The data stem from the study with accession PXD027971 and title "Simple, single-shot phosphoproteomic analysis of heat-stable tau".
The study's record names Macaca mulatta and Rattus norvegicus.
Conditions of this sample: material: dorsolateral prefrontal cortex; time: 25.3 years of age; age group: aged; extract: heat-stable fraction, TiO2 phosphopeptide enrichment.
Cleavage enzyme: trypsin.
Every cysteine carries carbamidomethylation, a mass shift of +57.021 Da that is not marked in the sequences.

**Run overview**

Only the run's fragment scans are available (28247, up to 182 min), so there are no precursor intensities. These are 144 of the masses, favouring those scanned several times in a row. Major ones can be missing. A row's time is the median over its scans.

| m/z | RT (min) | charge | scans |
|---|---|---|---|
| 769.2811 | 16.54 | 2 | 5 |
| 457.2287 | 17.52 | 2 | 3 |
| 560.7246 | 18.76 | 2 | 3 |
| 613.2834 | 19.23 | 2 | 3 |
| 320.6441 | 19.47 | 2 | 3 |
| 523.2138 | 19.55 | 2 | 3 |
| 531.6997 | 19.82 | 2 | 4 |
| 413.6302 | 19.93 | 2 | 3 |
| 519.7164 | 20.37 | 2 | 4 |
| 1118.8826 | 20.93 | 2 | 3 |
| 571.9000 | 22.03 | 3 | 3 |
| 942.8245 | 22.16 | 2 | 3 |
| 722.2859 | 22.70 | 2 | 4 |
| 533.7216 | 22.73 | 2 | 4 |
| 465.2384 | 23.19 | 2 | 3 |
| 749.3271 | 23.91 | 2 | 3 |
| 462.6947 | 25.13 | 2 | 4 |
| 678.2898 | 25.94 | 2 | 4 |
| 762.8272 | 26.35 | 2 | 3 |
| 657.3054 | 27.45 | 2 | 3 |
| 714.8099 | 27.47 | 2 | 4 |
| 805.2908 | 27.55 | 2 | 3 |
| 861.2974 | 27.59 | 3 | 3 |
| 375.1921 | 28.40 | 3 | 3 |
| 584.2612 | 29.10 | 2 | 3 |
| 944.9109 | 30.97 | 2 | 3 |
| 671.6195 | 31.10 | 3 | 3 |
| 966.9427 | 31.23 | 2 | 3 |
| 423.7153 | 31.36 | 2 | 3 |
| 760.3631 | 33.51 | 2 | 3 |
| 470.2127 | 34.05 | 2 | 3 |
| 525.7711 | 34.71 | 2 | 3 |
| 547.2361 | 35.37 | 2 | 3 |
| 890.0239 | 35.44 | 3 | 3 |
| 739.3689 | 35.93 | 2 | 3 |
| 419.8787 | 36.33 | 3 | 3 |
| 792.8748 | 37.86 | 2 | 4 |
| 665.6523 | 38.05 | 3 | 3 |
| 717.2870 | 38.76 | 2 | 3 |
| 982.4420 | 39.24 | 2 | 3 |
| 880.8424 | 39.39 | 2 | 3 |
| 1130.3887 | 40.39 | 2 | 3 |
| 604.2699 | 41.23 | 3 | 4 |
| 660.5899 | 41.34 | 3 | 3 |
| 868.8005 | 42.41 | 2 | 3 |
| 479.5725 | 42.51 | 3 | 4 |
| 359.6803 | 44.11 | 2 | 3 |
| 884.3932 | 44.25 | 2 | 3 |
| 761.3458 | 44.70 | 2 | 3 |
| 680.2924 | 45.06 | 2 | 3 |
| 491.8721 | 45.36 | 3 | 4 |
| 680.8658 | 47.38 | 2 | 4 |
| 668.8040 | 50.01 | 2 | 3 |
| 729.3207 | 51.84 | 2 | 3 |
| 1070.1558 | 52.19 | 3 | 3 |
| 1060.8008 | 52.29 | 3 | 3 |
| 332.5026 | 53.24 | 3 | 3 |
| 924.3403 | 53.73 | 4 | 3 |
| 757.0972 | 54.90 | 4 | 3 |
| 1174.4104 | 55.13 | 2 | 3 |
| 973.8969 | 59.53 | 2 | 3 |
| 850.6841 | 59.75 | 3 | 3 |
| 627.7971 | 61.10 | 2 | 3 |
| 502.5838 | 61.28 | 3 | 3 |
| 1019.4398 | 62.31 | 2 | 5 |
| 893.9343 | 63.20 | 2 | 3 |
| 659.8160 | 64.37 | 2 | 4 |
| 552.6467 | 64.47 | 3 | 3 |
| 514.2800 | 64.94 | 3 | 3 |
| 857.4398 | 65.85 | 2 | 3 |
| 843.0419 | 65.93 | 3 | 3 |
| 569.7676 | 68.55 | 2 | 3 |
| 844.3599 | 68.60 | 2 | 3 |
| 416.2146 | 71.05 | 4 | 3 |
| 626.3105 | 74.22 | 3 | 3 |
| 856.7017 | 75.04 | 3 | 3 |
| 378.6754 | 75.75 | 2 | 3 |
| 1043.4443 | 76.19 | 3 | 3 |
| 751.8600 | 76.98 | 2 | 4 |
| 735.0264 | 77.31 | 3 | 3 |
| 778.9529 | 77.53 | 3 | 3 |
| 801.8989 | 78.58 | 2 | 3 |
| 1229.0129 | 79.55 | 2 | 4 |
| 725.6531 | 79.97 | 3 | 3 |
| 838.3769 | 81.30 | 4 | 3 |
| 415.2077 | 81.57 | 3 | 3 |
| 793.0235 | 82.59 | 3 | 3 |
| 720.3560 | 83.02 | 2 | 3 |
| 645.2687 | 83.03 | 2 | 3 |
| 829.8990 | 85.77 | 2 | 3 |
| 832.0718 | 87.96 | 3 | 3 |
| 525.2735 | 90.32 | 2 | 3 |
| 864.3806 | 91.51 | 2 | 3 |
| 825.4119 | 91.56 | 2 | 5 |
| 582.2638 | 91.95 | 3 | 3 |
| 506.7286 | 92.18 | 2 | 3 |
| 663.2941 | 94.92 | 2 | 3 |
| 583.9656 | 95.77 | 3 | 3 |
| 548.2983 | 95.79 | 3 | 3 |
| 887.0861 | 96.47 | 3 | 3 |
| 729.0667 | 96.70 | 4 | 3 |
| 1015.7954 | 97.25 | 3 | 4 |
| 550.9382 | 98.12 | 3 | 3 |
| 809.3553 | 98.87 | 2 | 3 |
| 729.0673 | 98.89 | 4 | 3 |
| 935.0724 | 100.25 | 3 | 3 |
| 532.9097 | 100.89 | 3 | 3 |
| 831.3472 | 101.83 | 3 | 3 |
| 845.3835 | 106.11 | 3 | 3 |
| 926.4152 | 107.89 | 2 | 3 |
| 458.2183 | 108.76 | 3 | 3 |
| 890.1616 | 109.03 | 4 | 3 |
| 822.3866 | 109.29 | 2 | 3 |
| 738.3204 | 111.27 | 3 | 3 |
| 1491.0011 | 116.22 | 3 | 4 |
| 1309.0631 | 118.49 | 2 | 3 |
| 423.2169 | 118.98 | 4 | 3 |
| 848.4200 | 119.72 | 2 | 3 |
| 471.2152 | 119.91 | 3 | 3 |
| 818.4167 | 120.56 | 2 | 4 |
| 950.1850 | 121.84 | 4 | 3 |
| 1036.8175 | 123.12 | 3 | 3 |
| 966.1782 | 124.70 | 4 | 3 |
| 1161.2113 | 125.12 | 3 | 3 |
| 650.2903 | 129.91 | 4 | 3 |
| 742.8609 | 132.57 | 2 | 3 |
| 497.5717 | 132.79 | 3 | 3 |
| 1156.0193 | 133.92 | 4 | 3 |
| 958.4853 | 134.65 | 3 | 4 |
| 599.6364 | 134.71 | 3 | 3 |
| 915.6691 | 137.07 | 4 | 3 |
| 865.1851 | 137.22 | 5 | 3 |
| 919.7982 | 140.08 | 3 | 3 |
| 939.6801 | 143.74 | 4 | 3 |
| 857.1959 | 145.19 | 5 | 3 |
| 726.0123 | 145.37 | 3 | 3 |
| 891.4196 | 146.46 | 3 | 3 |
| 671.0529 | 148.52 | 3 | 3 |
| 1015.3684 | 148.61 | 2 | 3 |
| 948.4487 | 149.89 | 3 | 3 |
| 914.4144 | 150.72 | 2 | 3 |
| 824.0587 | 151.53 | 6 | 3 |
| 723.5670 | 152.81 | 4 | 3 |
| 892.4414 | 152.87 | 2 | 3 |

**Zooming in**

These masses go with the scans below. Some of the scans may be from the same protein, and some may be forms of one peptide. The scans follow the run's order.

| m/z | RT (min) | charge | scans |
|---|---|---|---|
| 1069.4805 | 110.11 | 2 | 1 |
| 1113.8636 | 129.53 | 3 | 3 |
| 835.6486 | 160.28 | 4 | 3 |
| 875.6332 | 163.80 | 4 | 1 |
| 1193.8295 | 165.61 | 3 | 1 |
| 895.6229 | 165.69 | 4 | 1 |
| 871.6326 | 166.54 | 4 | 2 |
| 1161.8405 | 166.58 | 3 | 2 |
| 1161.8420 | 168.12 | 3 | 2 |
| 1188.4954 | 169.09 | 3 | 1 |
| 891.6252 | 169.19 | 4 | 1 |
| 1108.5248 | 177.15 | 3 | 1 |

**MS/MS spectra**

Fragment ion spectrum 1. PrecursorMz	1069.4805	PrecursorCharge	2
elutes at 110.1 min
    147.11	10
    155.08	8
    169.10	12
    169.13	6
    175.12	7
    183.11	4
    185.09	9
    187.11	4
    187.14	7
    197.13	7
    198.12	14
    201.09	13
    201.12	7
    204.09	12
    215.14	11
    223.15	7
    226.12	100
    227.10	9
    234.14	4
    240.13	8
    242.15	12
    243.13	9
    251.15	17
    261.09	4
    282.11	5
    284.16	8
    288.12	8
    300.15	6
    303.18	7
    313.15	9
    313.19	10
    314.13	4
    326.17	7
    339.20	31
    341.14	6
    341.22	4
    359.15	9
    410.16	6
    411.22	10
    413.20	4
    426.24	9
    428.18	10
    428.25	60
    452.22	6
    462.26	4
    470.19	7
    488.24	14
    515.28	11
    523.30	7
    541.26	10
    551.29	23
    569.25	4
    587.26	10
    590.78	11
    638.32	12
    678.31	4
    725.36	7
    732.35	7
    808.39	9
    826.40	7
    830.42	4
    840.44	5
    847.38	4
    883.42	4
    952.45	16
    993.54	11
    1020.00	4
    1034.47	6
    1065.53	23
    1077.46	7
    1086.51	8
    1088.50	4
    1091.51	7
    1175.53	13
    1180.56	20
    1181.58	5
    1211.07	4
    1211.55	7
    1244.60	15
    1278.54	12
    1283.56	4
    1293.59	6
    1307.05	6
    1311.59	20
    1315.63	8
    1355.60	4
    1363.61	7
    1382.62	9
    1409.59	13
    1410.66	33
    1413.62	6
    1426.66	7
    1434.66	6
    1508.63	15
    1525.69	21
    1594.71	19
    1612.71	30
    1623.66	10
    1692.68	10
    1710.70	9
Putative peptide: HLSNVSSTGS[+79.9663]IDMVDSPQLA
Est. probability: 0.99
Source protein: Microtubule-associated protein tau (MAPT, P57786)
Labelled peaks: 428.25 y4+ | 1410.66 b14-H3PO4+ | 339.20 internal PQL | 1612.71 b16-H3PO4+ | 551.29 b5+ | 1065.53 b11-H3PO4+ | 1525.69 b15-H3PO4+ | 1311.59 b13-H3PO4+ | 1180.56 b12-H3PO4+ | 251.15 b2+ | 952.45 b10-H3PO4+ | 1508.63 b14+ | 1409.59 b13+ | 638.32 b6+ | 1278.54 b12+ | 590.78 b12-H3PO4++ | 515.28 y5+ | 1692.68 b16-H2O+ | 428.18 internal DSPQ | 1623.66 b15+ | 313.19 y3-H2O+ | 411.22 y4-NH3+ | 313.15 internal SPQ | 426.24 internal SPQL | 808.39 b8-H2O+ | 1710.70 b16+ | 1315.63 y13-H3PO4+ | 826.40 b8+ | 725.36 b7+ | 523.30 a5+ | 223.15 a2+ | 452.22 b4+ | 883.42 b9+

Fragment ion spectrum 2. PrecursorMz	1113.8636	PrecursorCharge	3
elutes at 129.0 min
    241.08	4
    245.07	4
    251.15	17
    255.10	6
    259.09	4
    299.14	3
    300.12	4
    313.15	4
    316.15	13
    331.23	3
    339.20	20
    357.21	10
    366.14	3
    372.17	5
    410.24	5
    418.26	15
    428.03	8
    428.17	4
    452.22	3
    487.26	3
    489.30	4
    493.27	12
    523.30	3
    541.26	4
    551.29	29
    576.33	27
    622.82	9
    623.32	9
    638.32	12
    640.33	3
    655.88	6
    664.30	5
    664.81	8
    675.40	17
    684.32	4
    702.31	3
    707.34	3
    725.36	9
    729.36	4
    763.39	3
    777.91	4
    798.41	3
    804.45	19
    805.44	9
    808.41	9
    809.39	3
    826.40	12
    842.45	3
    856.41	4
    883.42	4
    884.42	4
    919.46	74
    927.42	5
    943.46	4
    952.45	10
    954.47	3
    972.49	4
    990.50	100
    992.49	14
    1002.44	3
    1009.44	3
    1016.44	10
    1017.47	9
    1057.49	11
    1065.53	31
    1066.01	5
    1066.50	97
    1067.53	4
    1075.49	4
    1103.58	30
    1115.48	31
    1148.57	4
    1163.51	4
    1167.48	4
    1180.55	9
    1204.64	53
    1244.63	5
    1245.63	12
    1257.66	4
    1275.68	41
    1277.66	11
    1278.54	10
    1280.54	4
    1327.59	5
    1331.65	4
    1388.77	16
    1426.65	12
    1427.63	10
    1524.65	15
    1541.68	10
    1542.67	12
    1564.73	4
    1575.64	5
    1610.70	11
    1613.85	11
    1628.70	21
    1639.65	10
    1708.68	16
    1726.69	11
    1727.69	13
Against scan 1, this peptide measures about 1201.62 Da heavier. The peaks in common include that scan's b2+, b4+, b5+, b6+, b7+, b8+, b9+ and b12+.
Putative peptide: HLSNVSSTGS[+79.9663]IDM[+15.9949]VDSPQLATLADEVSASLAK
Est. probability: 0.98
Source protein: Microtubule-associated protein tau (MAPT, P57786)
Labelled peaks: 990.50 y10+ | 919.46 y9+ | 1204.64 y12+ | 1275.68 y13+ | 1065.53 b11-H3PO4+ | 1103.58 y11+ | 551.29 b5+ | 576.33 y6+ | 1628.70 b16-H3PO4+ | 339.20 internal PQL | 804.45 y8+ | 251.15 b2+ | 675.40 y7+ | 1388.77 y14+ | 1708.68 b16-H2O+ | 1524.65 b14+ | 418.26 y4+ | 316.15 internal EVS | 1727.69 b16+ M+1 | 638.32 b6+ | 1542.67 b15-H3PO4+ M+1 | 826.40 b8+ | 1426.65 b14-H3PO4+ | 1726.69 b16+ | 1613.85 y16+ | 952.45 b10-H3PO4+ | 1541.68 b15-H3PO4+ | 1278.54 b12+ | 357.21 internal ATLA | 1639.65 b15+ | 1180.55 b12-H3PO4+ | 725.36 b7+ | 808.41 b8-H2O+ | 927.42 b18-H3PO4++ | 1327.59 b13-H3PO4+ | 664.30 b13-H3PO4++ | 410.24 internal PQLA | 489.30 y5+ | 313.15 internal SPQ | 300.12 internal DSP | 428.17 internal DSPQ | 245.07 internal DE | 1257.66 y13-H2O+ | 1163.51 b11+ | 972.49 y10-H2O+ | 884.42 b9+ M+1 | 883.42 b9+ | 798.41 a8+ | 842.45 y17-NH3++ | 331.23 y3+ | 452.22 b4+ | 707.34 b7-H2O+ | 523.30 a5+

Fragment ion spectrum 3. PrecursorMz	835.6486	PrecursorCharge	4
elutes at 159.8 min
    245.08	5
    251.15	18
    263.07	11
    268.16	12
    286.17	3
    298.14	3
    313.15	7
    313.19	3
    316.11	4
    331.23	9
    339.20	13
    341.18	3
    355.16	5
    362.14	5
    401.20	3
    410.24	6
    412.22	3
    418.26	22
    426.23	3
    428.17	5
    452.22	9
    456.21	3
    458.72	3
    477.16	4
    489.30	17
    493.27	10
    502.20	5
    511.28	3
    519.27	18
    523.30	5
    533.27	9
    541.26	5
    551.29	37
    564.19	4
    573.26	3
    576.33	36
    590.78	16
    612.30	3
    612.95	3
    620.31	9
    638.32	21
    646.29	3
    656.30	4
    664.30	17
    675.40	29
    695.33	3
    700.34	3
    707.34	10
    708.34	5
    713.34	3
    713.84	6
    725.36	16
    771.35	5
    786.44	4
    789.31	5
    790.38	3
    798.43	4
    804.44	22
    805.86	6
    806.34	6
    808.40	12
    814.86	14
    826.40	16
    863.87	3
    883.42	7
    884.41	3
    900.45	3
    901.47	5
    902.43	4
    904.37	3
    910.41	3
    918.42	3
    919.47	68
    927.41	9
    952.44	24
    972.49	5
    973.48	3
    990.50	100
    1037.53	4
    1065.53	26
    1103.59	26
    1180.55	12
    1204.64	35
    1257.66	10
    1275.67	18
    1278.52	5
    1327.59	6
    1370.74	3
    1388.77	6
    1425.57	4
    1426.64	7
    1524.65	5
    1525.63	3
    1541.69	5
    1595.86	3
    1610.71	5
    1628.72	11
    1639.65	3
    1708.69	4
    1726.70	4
Same neutral mass as scan 2, in a different charge state, but 31 min later. The peaks in common include that scan's y7+, y8+, y9+, y10+, y11+, y12+, y13+ and y14+.
Putative peptide: HLSNVSSTGS[+79.9663]IDM[+15.9949]VDSPQLATLADEVSASLAK
Est. probability: 0.99
Source protein: Microtubule-associated protein tau (MAPT, P57786)
Labelled peaks: 990.50 y10+ | 919.47 y9+ | 551.29 b5+ | 576.33 y6+ | 1204.64 y12+ | 675.40 y7+ | 1065.53 b11-H3PO4+ | 1103.59 y11+ | 952.44 b10-H3PO4+ | 804.44 y8+ | 418.26 y4+ | 638.32 b6+ | 251.15 b2+ | 1275.67 y13+ | 664.30 b13-H3PO4++ | 489.30 y5+ | 826.40 b8+ | 725.36 b7+ | 590.78 b12-H3PO4++ | 814.86 b16-H3PO4++ | 339.20 internal PQL | 268.16 internal LAT-H2O | 1180.55 b12-H3PO4+ | 808.40 b8-H2O+ | 263.07 internal DM[+15.9949] | 1628.72 b16-H3PO4+ | 707.34 b7-H2O+ | 1257.66 y13-H2O+ | 927.41 b18-H3PO4++ | 331.23 y3+ | 533.27 b11-H3PO4++ | 452.22 b4+ | 620.31 b6-H2O+ | 313.15 internal SPQ | 883.42 b9+ | 1426.64 b14-H3PO4+ | 1327.59 b13-H3PO4+ | 1388.77 y14+ | 410.24 internal PQLA | 713.84 b14-H3PO4++ | 771.35 b15-H3PO4++ | 245.08 internal DE | 428.17 internal DSPQ | 362.14 internal DM[+15.9949]V | 1278.52 b12+ | 1541.69 b15-H3PO4+ | 972.49 y10-H2O+ | 901.47 y9-H2O+ | 798.43 y16-H2O++ | 316.11 internal ADE | 477.16 internal DM[+15.9949]VD | 1726.70 b16+ | 1425.57 b13+ | 1708.69 b16-H2O+ | 786.44 y8-H2O+ | 1370.74 y14-H2O+ | 286.17 internal LAT | 1639.65 b15+ | 973.48 y10-NH3+ | 313.19 internal QLA | 401.20 internal TLAD | 426.23 internal SPQL | 1595.86 y16-H2O+

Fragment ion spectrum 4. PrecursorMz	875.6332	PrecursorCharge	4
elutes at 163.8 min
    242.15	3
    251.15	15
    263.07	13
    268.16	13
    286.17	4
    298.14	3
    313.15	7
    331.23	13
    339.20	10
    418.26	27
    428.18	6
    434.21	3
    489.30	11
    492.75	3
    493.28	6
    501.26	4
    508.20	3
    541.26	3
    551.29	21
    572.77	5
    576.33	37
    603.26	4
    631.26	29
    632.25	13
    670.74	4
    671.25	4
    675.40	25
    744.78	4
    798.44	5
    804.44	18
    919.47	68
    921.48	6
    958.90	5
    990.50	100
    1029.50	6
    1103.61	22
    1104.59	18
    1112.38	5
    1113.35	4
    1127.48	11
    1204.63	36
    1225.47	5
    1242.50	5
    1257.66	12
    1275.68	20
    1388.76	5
Putative peptide: HLSNVS[+79.9663]S[+79.9663]TGS[+79.9663]IDM[+15.9949]VDSPQLATLADEVSASLAK
Est. probability: 0.10
Other candidates: HLSNVS[+79.9663]S[+79.9663]TGSIDM[+15.9949]VDS[+79.9663]PQLATLADEVSASLAK - 0.10; HLS[+79.9663]NVSS[+79.9663]TGS[+79.9663]IDM[+15.9949]VDSPQLATLADEVSASLAK - 0.05; HLS[+79.9663]NVS[+79.9663]S[+79.9663]TGSIDM[+15.9949]VDSPQLATLADEVSASLAK - 0.05
The doubt is over which residue is modified.
Source protein: Microtubule-associated protein tau (MAPT, P57786), if the peptide is right
Labelled peaks for the leading candidate: 990.50 y10+ | 919.47 y9+ | 576.33 y6+ | 1204.63 y12+ | 418.26 y4+ | 675.40 y7+ | 551.29 b5+ | 804.44 y8+ | 251.15 b2+ | 331.23 y3+ | 268.16 internal LAT-H2O | 263.07 internal DM[+15.9949] | 1257.66 y13-H2O+ | 489.30 y5+ | 339.20 internal PQL | 313.15 internal SPQ | 428.18 internal DSPQ | 1388.76 y14+ | 1112.38 b10-H3PO4+ | 1225.47 b11-H3PO4+ | 798.44 y16-H2O++ | 286.17 internal LAT | 434.21 b4-H2O+ | 242.15 internal QL

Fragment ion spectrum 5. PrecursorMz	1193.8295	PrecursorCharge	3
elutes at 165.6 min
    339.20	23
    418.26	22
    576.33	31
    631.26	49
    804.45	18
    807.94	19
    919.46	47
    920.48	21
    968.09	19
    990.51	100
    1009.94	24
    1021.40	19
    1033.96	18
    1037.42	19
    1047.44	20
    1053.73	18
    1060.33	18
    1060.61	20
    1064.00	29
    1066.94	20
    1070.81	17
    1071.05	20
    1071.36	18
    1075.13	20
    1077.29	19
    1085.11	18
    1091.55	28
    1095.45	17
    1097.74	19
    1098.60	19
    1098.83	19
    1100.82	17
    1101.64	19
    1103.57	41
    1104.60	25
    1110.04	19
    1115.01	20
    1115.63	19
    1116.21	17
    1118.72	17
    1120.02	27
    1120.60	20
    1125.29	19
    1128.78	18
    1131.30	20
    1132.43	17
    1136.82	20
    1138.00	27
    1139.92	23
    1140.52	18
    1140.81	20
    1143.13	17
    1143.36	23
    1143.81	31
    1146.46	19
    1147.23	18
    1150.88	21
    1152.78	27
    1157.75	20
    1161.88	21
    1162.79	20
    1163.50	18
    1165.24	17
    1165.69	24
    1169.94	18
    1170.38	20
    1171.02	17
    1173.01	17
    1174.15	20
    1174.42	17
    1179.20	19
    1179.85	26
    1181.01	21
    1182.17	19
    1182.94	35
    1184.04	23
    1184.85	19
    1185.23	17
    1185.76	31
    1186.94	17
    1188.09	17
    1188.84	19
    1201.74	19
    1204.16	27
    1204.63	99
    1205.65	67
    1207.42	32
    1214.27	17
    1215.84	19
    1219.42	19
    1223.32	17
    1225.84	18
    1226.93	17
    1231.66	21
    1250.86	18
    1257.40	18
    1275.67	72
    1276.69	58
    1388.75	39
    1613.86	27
Putative peptide: HLS[+79.9663]NVSS[+79.9663]TGS[+79.9663]IDM[+15.9949]VDS[+79.9663]PQLATLADEVSASLAK
Est. probability: 0.25
Other candidates: HLS[+79.9663]NVS[+79.9663]STGS[+79.9663]IDM[+15.9949]VDS[+79.9663]PQLATLADEVSASLAK - 0.15; HLS[+79.9663]NVSST[+79.9663]GS[+79.9663]IDM[+15.9949]VDS[+79.9663]PQLATLADEVSASLAK - 0.10; HLS[+79.9663]NVS[+79.9663]S[+79.9663]TGSIDM[+15.9949]VDS[+79.9663]PQLATLADEVSASLAK - 0.10
The doubt is over which residue is modified.
Source protein: Microtubule-associated protein tau (MAPT, P57786), if the peptide is right
Labelled peaks for the leading candidate: 990.51 y10+ | 1204.63 y12+ | 1275.67 y13+ | 631.26 b5+ | 919.46 y9+ | 1103.57 y11+ | 1388.75 y14+ | 576.33 y6+ | 1120.02 y21-H2O++ | 1613.86 y16+ | 339.20 internal PQL | 418.26 y4+ | 804.45 y8+

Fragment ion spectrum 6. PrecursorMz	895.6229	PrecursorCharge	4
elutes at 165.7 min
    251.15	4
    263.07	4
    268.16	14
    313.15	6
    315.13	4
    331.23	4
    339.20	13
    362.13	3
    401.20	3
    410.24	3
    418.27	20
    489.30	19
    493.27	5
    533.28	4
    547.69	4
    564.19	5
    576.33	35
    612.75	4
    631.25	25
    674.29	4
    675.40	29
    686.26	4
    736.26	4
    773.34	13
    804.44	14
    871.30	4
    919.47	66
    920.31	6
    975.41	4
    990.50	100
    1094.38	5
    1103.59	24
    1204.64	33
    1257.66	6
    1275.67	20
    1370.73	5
Putative peptide: HLS[+79.9663]NVSS[+79.9663]TGS[+79.9663]IDM[+15.9949]VDS[+79.9663]PQLATLADEVSASLAK
Est. probability: 0.20
Other candidates: HLS[+79.9663]NVS[+79.9663]S[+79.9663]TGSIDM[+15.9949]VDS[+79.9663]PQLATLADEVSASLAK - 0.20; HLS[+79.9663]NVS[+79.9663]STGS[+79.9663]IDM[+15.9949]VDS[+79.9663]PQLATLADEVSASLAK - 0.15; HLS[+79.9663]NVSS[+79.9663]T[+79.9663]GSIDM[+15.9949]VDS[+79.9663]PQLATLADEVSASLAK - 0.10
The doubt is over which residue is modified.
Source protein: Microtubule-associated protein tau (MAPT, P57786), if the peptide is right
Labelled peaks for the leading candidate: 990.50 y10+ | 919.47 y9+ | 576.33 y6+ | 1204.64 y12+ | 675.40 y7+ | 631.25 b5+ | 1103.59 y11+ | 418.27 y4+ | 1275.67 y13+ | 489.30 y5+ | 804.44 y8+ | 339.20 internal PQL | 1257.66 y13-H2O+ | 1370.73 y14-H2O+ | 263.07 internal DM[+15.9949] | 251.15 b2+ | 533.28 b5-H3PO4+ | 331.23 y3+ | 362.13 internal DM[+15.9949]V | 401.20 internal TLAD

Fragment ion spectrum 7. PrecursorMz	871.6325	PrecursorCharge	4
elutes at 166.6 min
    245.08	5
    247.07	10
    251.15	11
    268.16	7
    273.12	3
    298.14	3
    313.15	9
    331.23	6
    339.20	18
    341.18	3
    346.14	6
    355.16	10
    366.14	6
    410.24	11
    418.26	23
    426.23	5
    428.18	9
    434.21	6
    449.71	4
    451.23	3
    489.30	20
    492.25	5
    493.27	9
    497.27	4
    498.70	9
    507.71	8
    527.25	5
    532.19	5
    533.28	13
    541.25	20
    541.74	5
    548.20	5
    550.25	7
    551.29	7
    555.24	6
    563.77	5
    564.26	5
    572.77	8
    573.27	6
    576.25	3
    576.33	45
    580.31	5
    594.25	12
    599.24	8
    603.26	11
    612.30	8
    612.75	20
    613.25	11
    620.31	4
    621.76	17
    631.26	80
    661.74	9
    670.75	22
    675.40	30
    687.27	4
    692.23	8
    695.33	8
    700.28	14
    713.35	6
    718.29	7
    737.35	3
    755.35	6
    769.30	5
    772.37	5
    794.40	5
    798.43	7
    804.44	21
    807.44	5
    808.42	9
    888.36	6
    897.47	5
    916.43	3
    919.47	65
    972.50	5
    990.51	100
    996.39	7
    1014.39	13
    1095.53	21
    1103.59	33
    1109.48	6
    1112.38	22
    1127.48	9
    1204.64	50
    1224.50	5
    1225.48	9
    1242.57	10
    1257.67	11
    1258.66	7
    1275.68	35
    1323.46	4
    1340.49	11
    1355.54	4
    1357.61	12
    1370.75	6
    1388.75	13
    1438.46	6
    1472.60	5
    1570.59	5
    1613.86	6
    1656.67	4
Compared with scan 2, the neutral mass is about 143.93 Da heavier. Shared peaks include that scan's y8+, y9+, y10+, y11+, y12+, y13+, y14+ and y16+.
Putative peptide: HLS[+79.9663]NVSS[+79.9663]TGS[+79.9663]IDMVDSPQLATLADEVSASLAK
Est. probability: 0.60
Other candidates: HLS[+79.9663]NVSST[+79.9663]GS[+79.9663]IDMVDSPQLATLADEVSASLAK - 0.20; HLS[+79.9663]NVSS[+79.9663]T[+79.9663]GSIDMVDSPQLATLADEVSASLAK - 0.05
The doubt is over which residue is modified.
Source protein: Microtubule-associated protein tau (MAPT, P57786)
Labelled peaks for the leading candidate: 990.51 y10+ | 631.26 b5+ | 919.47 y9+ | 1204.64 y12+ | 576.33 y6+ | 1275.68 y13+ | 1103.59 y11+ | 675.40 y7+ | 418.26 y4+ | 1112.38 b10-H3PO4+ | 670.75 b12-H3PO4++ | 804.44 y8+ | 489.30 y5+ | 339.20 internal PQL | 700.28 b6-H2O+ | 1388.75 y14+ | 533.28 b5-H3PO4+ | 613.25 b5-H2O+ | 251.15 b2+ | 1257.67 y13-H2O+ | 1340.49 b12-H3PO4+ | 410.24 internal PQLA | 247.07 internal DM | 428.18 internal DSPQ | 313.15 internal SPQ | 1258.66 y13-NH3+ | 798.43 y16-H2O++ | 718.29 b6+ | 346.14 internal DMV | 1613.86 y16+ | 888.36 b8-H3PO4+ | 434.21 b4-H3PO4+ | 331.23 y3+ | 1438.46 b12+ | 1370.75 y14-H2O+ | 245.08 internal DE | 426.23 internal SPQL | 807.44 y16++ | 532.19 b4+ | 972.50 y10-H2O+ | 1570.59 b14-H3PO4+ | 620.31 b6-H3PO4+

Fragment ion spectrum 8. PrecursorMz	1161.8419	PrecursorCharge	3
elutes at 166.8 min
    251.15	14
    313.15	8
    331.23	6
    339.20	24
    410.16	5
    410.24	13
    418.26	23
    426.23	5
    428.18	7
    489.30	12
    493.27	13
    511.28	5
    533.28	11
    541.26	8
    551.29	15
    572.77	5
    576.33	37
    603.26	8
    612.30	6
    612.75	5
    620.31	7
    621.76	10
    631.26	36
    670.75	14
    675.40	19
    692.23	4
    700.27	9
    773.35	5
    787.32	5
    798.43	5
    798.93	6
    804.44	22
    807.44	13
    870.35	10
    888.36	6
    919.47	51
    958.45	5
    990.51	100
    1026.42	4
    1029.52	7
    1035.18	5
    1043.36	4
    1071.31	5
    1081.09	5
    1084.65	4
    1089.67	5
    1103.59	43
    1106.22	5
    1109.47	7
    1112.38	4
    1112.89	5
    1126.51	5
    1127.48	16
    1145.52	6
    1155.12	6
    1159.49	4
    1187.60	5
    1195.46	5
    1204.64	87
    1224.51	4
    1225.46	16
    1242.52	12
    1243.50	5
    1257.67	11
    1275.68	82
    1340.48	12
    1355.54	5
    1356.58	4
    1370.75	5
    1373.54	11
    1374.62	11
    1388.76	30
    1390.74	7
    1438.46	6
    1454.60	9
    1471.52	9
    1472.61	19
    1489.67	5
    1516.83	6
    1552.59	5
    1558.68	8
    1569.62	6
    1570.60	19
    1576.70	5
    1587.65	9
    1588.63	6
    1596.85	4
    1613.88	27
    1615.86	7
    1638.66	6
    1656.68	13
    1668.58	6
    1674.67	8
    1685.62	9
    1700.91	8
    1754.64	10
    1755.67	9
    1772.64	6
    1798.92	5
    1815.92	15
Putative peptide: HLS[+79.9663]NVSS[+79.9663]TGS[+79.9663]IDMVDSPQLATLADEVSASLAK
Est. probability: 0.45
Other candidates: HLSNVS[+79.9663]S[+79.9663]TGS[+79.9663]IDMVDSPQLATLADEVSASLAK - 0.25; HLS[+79.9663]NVSST[+79.9663]GS[+79.9663]IDMVDSPQLATLADEVSASLAK - 0.10; HLSNVS[+79.9663]ST[+79.9663]GS[+79.9663]IDMVDSPQLATLADEVSASLAK - 0.05
The doubt is over which residue is modified.
Source protein: Microtubule-associated protein tau (MAPT, P57786)
Labelled peaks for the leading candidate: 990.51 y10+ | 1204.64 y12+ | 1275.68 y13+ | 919.47 y9+ | 1103.59 y11+ | 576.33 y6+ | 631.26 b5+ | 1388.76 y14+ | 1613.88 y16+ | 339.20 internal PQL | 418.26 y4+ | 804.44 y8+ | 1570.60 b14-H3PO4+ | 675.40 y7+ | 1225.46 b11-H3PO4+ | 1815.92 y18+ | 670.75 b12-H3PO4++ | 251.15 b2+ | 807.44 y16++ | 410.24 internal PQLA | 489.30 y5+ | 1340.48 b12-H3PO4+ | 1257.67 y13-H2O+ | 533.28 b5-H3PO4+ | 1471.52 b13-H3PO4+ | 1685.62 b15-H3PO4+ | 1700.91 y17+ | 603.26 a5+ | 313.15 internal SPQ | 620.31 b6-H3PO4+ | 428.18 internal DSPQ | 331.23 y3+ | 1668.58 b14+ | 1772.64 b16-H3PO4+ | 798.93 y16-NH3++ | 888.36 b8-H3PO4+ | 1438.46 b12+ | 426.23 internal SPQL | 798.43 y16-H2O++ | 1370.75 y14-H2O+ | 511.28 internal PQLAT | 1187.60 y12-NH3+ | 1798.92 y18-NH3+ | 1596.85 y16-NH3+ | 1112.38 b10-H3PO4+ | 1043.36 b9+

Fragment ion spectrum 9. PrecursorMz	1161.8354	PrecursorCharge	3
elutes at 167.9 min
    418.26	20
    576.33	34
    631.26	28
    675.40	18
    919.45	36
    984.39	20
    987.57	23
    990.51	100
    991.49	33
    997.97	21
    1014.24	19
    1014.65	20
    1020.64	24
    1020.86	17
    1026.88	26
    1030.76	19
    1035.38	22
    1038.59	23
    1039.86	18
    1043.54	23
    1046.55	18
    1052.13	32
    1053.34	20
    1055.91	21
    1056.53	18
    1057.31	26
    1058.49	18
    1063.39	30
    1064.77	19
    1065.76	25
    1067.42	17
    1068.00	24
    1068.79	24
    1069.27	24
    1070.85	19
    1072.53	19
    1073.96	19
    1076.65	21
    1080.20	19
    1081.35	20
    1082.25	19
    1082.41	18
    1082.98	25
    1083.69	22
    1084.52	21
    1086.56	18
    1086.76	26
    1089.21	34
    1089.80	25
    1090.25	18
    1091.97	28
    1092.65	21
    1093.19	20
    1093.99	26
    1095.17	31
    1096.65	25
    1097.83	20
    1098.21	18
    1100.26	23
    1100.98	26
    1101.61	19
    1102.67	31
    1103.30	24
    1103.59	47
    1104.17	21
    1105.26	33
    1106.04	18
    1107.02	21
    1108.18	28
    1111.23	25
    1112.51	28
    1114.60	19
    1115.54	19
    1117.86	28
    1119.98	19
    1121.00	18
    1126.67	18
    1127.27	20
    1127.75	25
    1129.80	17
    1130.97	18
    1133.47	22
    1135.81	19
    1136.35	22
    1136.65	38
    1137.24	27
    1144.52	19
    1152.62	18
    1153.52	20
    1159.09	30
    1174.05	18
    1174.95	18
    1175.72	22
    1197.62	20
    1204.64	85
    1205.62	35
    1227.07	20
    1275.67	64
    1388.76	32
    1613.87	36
Putative peptide: HLS[+79.9663]NVSSTGS[+79.9663]IDMVDS[+79.9663]PQLATLADEVSASLAK
Est. probability: 0.20
Other candidates: HLS[+79.9663]NVSS[+79.9663]TGSIDMVDS[+79.9663]PQLATLADEVSASLAK - 0.15; HLS[+79.9663]NVS[+79.9663]STGSIDMVDS[+79.9663]PQLATLADEVSASLAK - 0.10; HLS[+79.9663]NVSST[+79.9663]GSIDMVDS[+79.9663]PQLATLADEVSASLAK - 0.05
The doubt is over which residue is modified.
Source protein: Microtubule-associated protein tau (MAPT, P57786), if the peptide is right
Labelled peaks for the leading candidate: 990.51 y10+ | 1204.64 y12+ | 1275.67 y13+ | 1103.59 y11+ | 1613.87 y16+ | 576.33 y6+ | 1388.76 y14+ | 1112.51 y21-NH3++ | 631.26 b5+ | 418.26 y4+ | 675.40 y7+ | 1039.86 b18-NH3++ | 1086.56 y11-NH3+

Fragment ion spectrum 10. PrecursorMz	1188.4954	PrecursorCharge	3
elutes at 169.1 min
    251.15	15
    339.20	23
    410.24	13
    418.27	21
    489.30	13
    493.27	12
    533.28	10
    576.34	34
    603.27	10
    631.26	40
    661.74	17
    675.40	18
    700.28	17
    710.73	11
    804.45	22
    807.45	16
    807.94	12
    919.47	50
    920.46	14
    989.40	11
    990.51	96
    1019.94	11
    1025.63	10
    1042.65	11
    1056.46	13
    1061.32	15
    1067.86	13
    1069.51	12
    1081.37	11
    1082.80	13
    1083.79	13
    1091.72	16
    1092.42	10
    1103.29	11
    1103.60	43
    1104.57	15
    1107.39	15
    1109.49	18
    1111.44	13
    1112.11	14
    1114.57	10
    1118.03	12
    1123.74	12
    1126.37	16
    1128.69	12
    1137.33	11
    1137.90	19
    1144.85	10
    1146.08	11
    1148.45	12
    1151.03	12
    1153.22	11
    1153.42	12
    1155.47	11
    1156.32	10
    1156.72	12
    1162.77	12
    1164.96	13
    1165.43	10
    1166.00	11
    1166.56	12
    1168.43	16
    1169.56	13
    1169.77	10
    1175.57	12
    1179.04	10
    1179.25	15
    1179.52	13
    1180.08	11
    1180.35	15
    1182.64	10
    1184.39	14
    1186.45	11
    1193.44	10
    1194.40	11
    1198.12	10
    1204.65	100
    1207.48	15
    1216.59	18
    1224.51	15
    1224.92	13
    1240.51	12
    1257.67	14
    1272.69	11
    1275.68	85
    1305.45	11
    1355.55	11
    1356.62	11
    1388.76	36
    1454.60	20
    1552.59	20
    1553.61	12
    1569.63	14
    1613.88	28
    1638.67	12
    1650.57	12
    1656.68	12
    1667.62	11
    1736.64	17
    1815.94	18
Against scan 2, this peptide measures about 223.90 Da heavier. Recurring here: scan 2's y8+, y9+, y10+, y11+, y12+, y13+, y14+ and y16+.
Putative peptide: HLS[+79.9663]NVS[+79.9663]S[+79.9663]TGS[+79.9663]IDMVDSPQLATLADEVSASLAK
Est. probability: 0.50
Other candidates: HLS[+79.9663]NVS[+79.9663]ST[+79.9663]GS[+79.9663]IDMVDSPQLATLADEVSASLAK - 0.20; HLS[+79.9663]NVS[+79.9663]S[+79.9663]T[+79.9663]GSIDMVDSPQLATLADEVSASLAK - 0.15; HLS[+79.9663]NVSS[+79.9663]T[+79.9663]GS[+79.9663]IDMVDSPQLATLADEVSASLAK - 0.10
The doubt is over which residue is modified.
Source protein: Microtubule-associated protein tau (MAPT, P57786)
Labelled peaks for the leading candidate: 1204.65 y12+ | 990.51 y10+ | 1275.68 y13+ | 919.47 y9+ | 1103.60 y11+ | 631.26 b5+ | 1388.76 y14+ | 576.34 y6+ | 1613.88 y16+ | 339.20 internal PQL | 804.45 y8+ | 418.27 y4+ | 675.40 y7+ | 1815.94 y18+ | 700.28 b6-H3PO4+ | 807.45 y16++ | 251.15 b2+ | 1257.67 y13-H2O+ | 489.30 y5+ | 410.24 internal PQLA | 1650.57 b14-H3PO4+ | 710.73 b12-H3PO4++ | 533.28 b5-H3PO4+ | 603.27 a5+

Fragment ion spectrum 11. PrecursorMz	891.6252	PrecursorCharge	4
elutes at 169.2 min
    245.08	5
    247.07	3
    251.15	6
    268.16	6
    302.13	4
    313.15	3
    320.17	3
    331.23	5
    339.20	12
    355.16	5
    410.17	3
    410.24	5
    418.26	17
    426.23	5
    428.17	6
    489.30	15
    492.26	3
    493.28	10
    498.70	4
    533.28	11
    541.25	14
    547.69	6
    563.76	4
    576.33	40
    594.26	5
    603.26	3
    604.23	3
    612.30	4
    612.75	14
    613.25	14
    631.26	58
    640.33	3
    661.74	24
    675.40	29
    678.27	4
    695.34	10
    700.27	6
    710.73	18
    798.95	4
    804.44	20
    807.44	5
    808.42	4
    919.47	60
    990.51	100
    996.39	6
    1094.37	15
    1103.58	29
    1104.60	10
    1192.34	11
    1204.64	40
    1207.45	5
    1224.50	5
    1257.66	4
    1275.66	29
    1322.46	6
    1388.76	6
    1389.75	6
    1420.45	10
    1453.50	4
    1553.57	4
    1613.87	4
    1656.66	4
Putative peptide: HLS[+79.9663]NVS[+79.9663]S[+79.9663]TGS[+79.9663]IDMVDSPQLATLADEVSASLAK
Est. probability: 0.40
Other candidates: HLS[+79.9663]NVS[+79.9663]S[+79.9663]T[+79.9663]GSIDMVDSPQLATLADEVSASLAK - 0.20; HLS[+79.9663]NVS[+79.9663]ST[+79.9663]GS[+79.9663]IDMVDSPQLATLADEVSASLAK - 0.15; HLS[+79.9663]NVSS[+79.9663]T[+79.9663]GS[+79.9663]IDMVDSPQLATLADEVSASLAK - 0.10
The doubt is over which residue is modified.
Source protein: Microtubule-associated protein tau (MAPT, P57786)
Labelled peaks for the leading candidate: 990.51 y10+ | 919.47 y9+ | 631.26 b5+ | 1204.64 y12+ | 576.33 y6+ | 1103.58 y11+ | 675.40 y7+ | 1275.66 y13+ | 804.44 y8+ | 710.73 b12-H3PO4++ | 418.26 y4+ | 489.30 y5+ | 339.20 internal PQL | 1192.34 b10-H3PO4+ | 533.28 b5-H3PO4+ | 1420.45 b12-H3PO4+ | 428.17 internal DSPQ | 1388.76 y14+ | 251.15 b2+ | 700.27 b6-H3PO4+ | 245.08 internal DE | 807.44 y16++ | 410.24 internal PQLA | 426.23 internal SPQL | 331.23 y3+ | 1257.66 y13-H2O+ | 302.13 internal VDS | 1613.87 y16+ | 320.17 b3-H3PO4+ | 603.26 a5+ | 247.07 internal DM | 313.15 internal SPQ

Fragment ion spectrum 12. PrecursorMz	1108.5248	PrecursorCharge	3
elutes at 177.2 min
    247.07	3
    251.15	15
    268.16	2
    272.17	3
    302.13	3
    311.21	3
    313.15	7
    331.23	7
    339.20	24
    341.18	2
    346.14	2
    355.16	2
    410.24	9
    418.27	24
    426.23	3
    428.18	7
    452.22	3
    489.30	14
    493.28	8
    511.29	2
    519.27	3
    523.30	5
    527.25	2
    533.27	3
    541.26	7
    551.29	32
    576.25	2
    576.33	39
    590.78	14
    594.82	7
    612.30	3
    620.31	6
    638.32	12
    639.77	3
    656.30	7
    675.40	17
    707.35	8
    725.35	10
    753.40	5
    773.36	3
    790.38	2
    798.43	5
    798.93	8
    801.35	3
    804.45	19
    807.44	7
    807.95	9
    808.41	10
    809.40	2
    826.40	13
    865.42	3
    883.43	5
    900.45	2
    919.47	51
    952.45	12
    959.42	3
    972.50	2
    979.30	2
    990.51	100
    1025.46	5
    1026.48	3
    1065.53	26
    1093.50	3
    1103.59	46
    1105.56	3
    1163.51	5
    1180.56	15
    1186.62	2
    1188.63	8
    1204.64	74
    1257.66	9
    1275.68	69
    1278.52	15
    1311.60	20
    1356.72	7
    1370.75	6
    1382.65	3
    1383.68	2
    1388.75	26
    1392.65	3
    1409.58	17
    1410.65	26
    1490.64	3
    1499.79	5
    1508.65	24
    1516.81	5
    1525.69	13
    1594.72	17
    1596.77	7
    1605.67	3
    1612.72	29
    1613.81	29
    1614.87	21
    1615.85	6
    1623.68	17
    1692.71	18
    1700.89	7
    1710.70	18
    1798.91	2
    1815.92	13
Relative to scan 3, the neutral mass is about 16.01 Da lighter. Shared peaks include that scan's y7+, y8+, y9+, y10+, y11+, y12+, y13+ and y14+. Shifted by that mass: that scan's b13+ to 1409.58, b16+ to 1710.70.
Putative peptide: HLSNVSSTGS[+79.9663]IDMVDSPQLATLADEVSASLAK
Est. probability: 0.98
Source protein: Microtubule-associated protein tau (MAPT, P57786)
Labelled peaks: 990.51 y10+ | 1204.64 y12+ | 1275.68 y13+ | 919.47 y9+ | 1103.59 y11+ | 576.33 y6+ | 551.29 b5+ | 1612.72 b16-H3PO4+ | 1388.75 y14+ | 1410.65 b14-H3PO4+ | 1065.53 b11-H3PO4+ | 418.27 y4+ | 1508.65 b14+ | 339.20 internal PQL | 1311.60 b13-H3PO4+ | 804.45 y8+ | 1692.71 b16-H2O+ | 1710.70 b16+ | 1409.58 b13+ | 1623.68 b15+ | 675.40 y7+ | 1278.52 b12+ | 251.15 b2+ | 1180.56 b12-H3PO4+ | 590.78 b12-H3PO4++ | 489.30 y5+ | 826.40 b8+ | 1815.92 y18+ | 1525.69 b15-H3PO4+ | 638.32 b6+ | 952.45 b10-H3PO4+ | 725.35 b7+ | 1257.66 y13-H2O+ | 410.24 internal PQLA | 807.95 y16++ M+1 | 707.35 b7-H2O+ | 798.93 y16-NH3++ | 807.44 y16++ | 313.15 internal SPQ | 428.18 internal DSPQ | 1700.89 y17+ | 656.30 b13-H3PO4++ | 331.23 y3+ | 620.31 b6-H2O+ | 1370.75 y14-H2O+ | 1499.79 y15-NH3+ | 883.43 b9+ | 1163.51 b11+ | 1516.81 y15+ | 523.30 a5+ | 798.43 y16-H2O++ | 452.22 b4+ | 302.13 internal VDS | 426.23 internal SPQL | 639.77 b12++ | 247.07 internal DM | 1490.64 b14-H2O+ | 1605.67 b15-H2O+ | 865.42 b9-H2O+ | 959.42 b18-H2O++ | 346.14 internal DMV | 1798.91 y18-NH3+ | 1186.62 y12-H2O+ | 511.29 internal PQLAT | 972.50 y10-H2O+

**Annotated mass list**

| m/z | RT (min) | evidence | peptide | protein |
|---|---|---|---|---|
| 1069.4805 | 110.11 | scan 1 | HLSNVSSTGS[+79.9663]IDMVDSPQLA | MAPT |
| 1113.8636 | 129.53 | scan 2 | HLSNVSSTGS[+79.9663]IDM[+15.9949]VDSPQLATLADEVSASLAK | MAPT |
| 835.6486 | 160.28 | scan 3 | HLSNVSSTGS[+79.9663]IDM[+15.9949]VDSPQLATLADEVSASLAK | MAPT |
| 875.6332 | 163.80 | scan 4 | HLSNVS[+79.9663]S[+79.9663]TGS[+79.9663]IDM[+15.9949]VDSPQLATLADEVSASLAK (only a guess) | MAPT, if the peptide is right |
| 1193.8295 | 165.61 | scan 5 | HLS[+79.9663]NVSS[+79.9663]TGS[+79.9663]IDM[+15.9949]VDS[+79.9663]PQLATLADEVSASLAK (only a guess) | MAPT, if the peptide is right |
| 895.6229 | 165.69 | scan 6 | HLS[+79.9663]NVSS[+79.9663]TGS[+79.9663]IDM[+15.9949]VDS[+79.9663]PQLATLADEVSASLAK (only a guess) | MAPT, if the peptide is right |
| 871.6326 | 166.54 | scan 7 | HLS[+79.9663]NVSS[+79.9663]TGS[+79.9663]IDMVDSPQLATLADEVSASLAK (site uncertain) | MAPT |
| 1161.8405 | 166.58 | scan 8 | HLS[+79.9663]NVSS[+79.9663]TGS[+79.9663]IDMVDSPQLATLADEVSASLAK (site uncertain) | MAPT |
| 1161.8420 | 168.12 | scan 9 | HLS[+79.9663]NVSSTGS[+79.9663]IDMVDS[+79.9663]PQLATLADEVSASLAK (only a guess) | MAPT, if the peptide is right |
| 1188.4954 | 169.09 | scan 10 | HLS[+79.9663]NVS[+79.9663]S[+79.9663]TGS[+79.9663]IDMVDSPQLATLADEVSASLAK (site uncertain) | MAPT |
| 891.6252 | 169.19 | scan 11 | HLS[+79.9663]NVS[+79.9663]S[+79.9663]TGS[+79.9663]IDMVDSPQLATLADEVSASLAK (site uncertain) | MAPT |
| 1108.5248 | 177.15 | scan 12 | HLSNVSSTGS[+79.9663]IDMVDSPQLATLADEVSASLAK | MAPT |

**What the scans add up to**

- Scans 1, 2, 3, 7, 8, 10, 11 and 12: 2 peptides of Microtubule-associated protein tau (MAPT, P57786). These scans cover residues 425-456 of its 459 residues. Scans 4, 5, 6 and 9 may belong here too.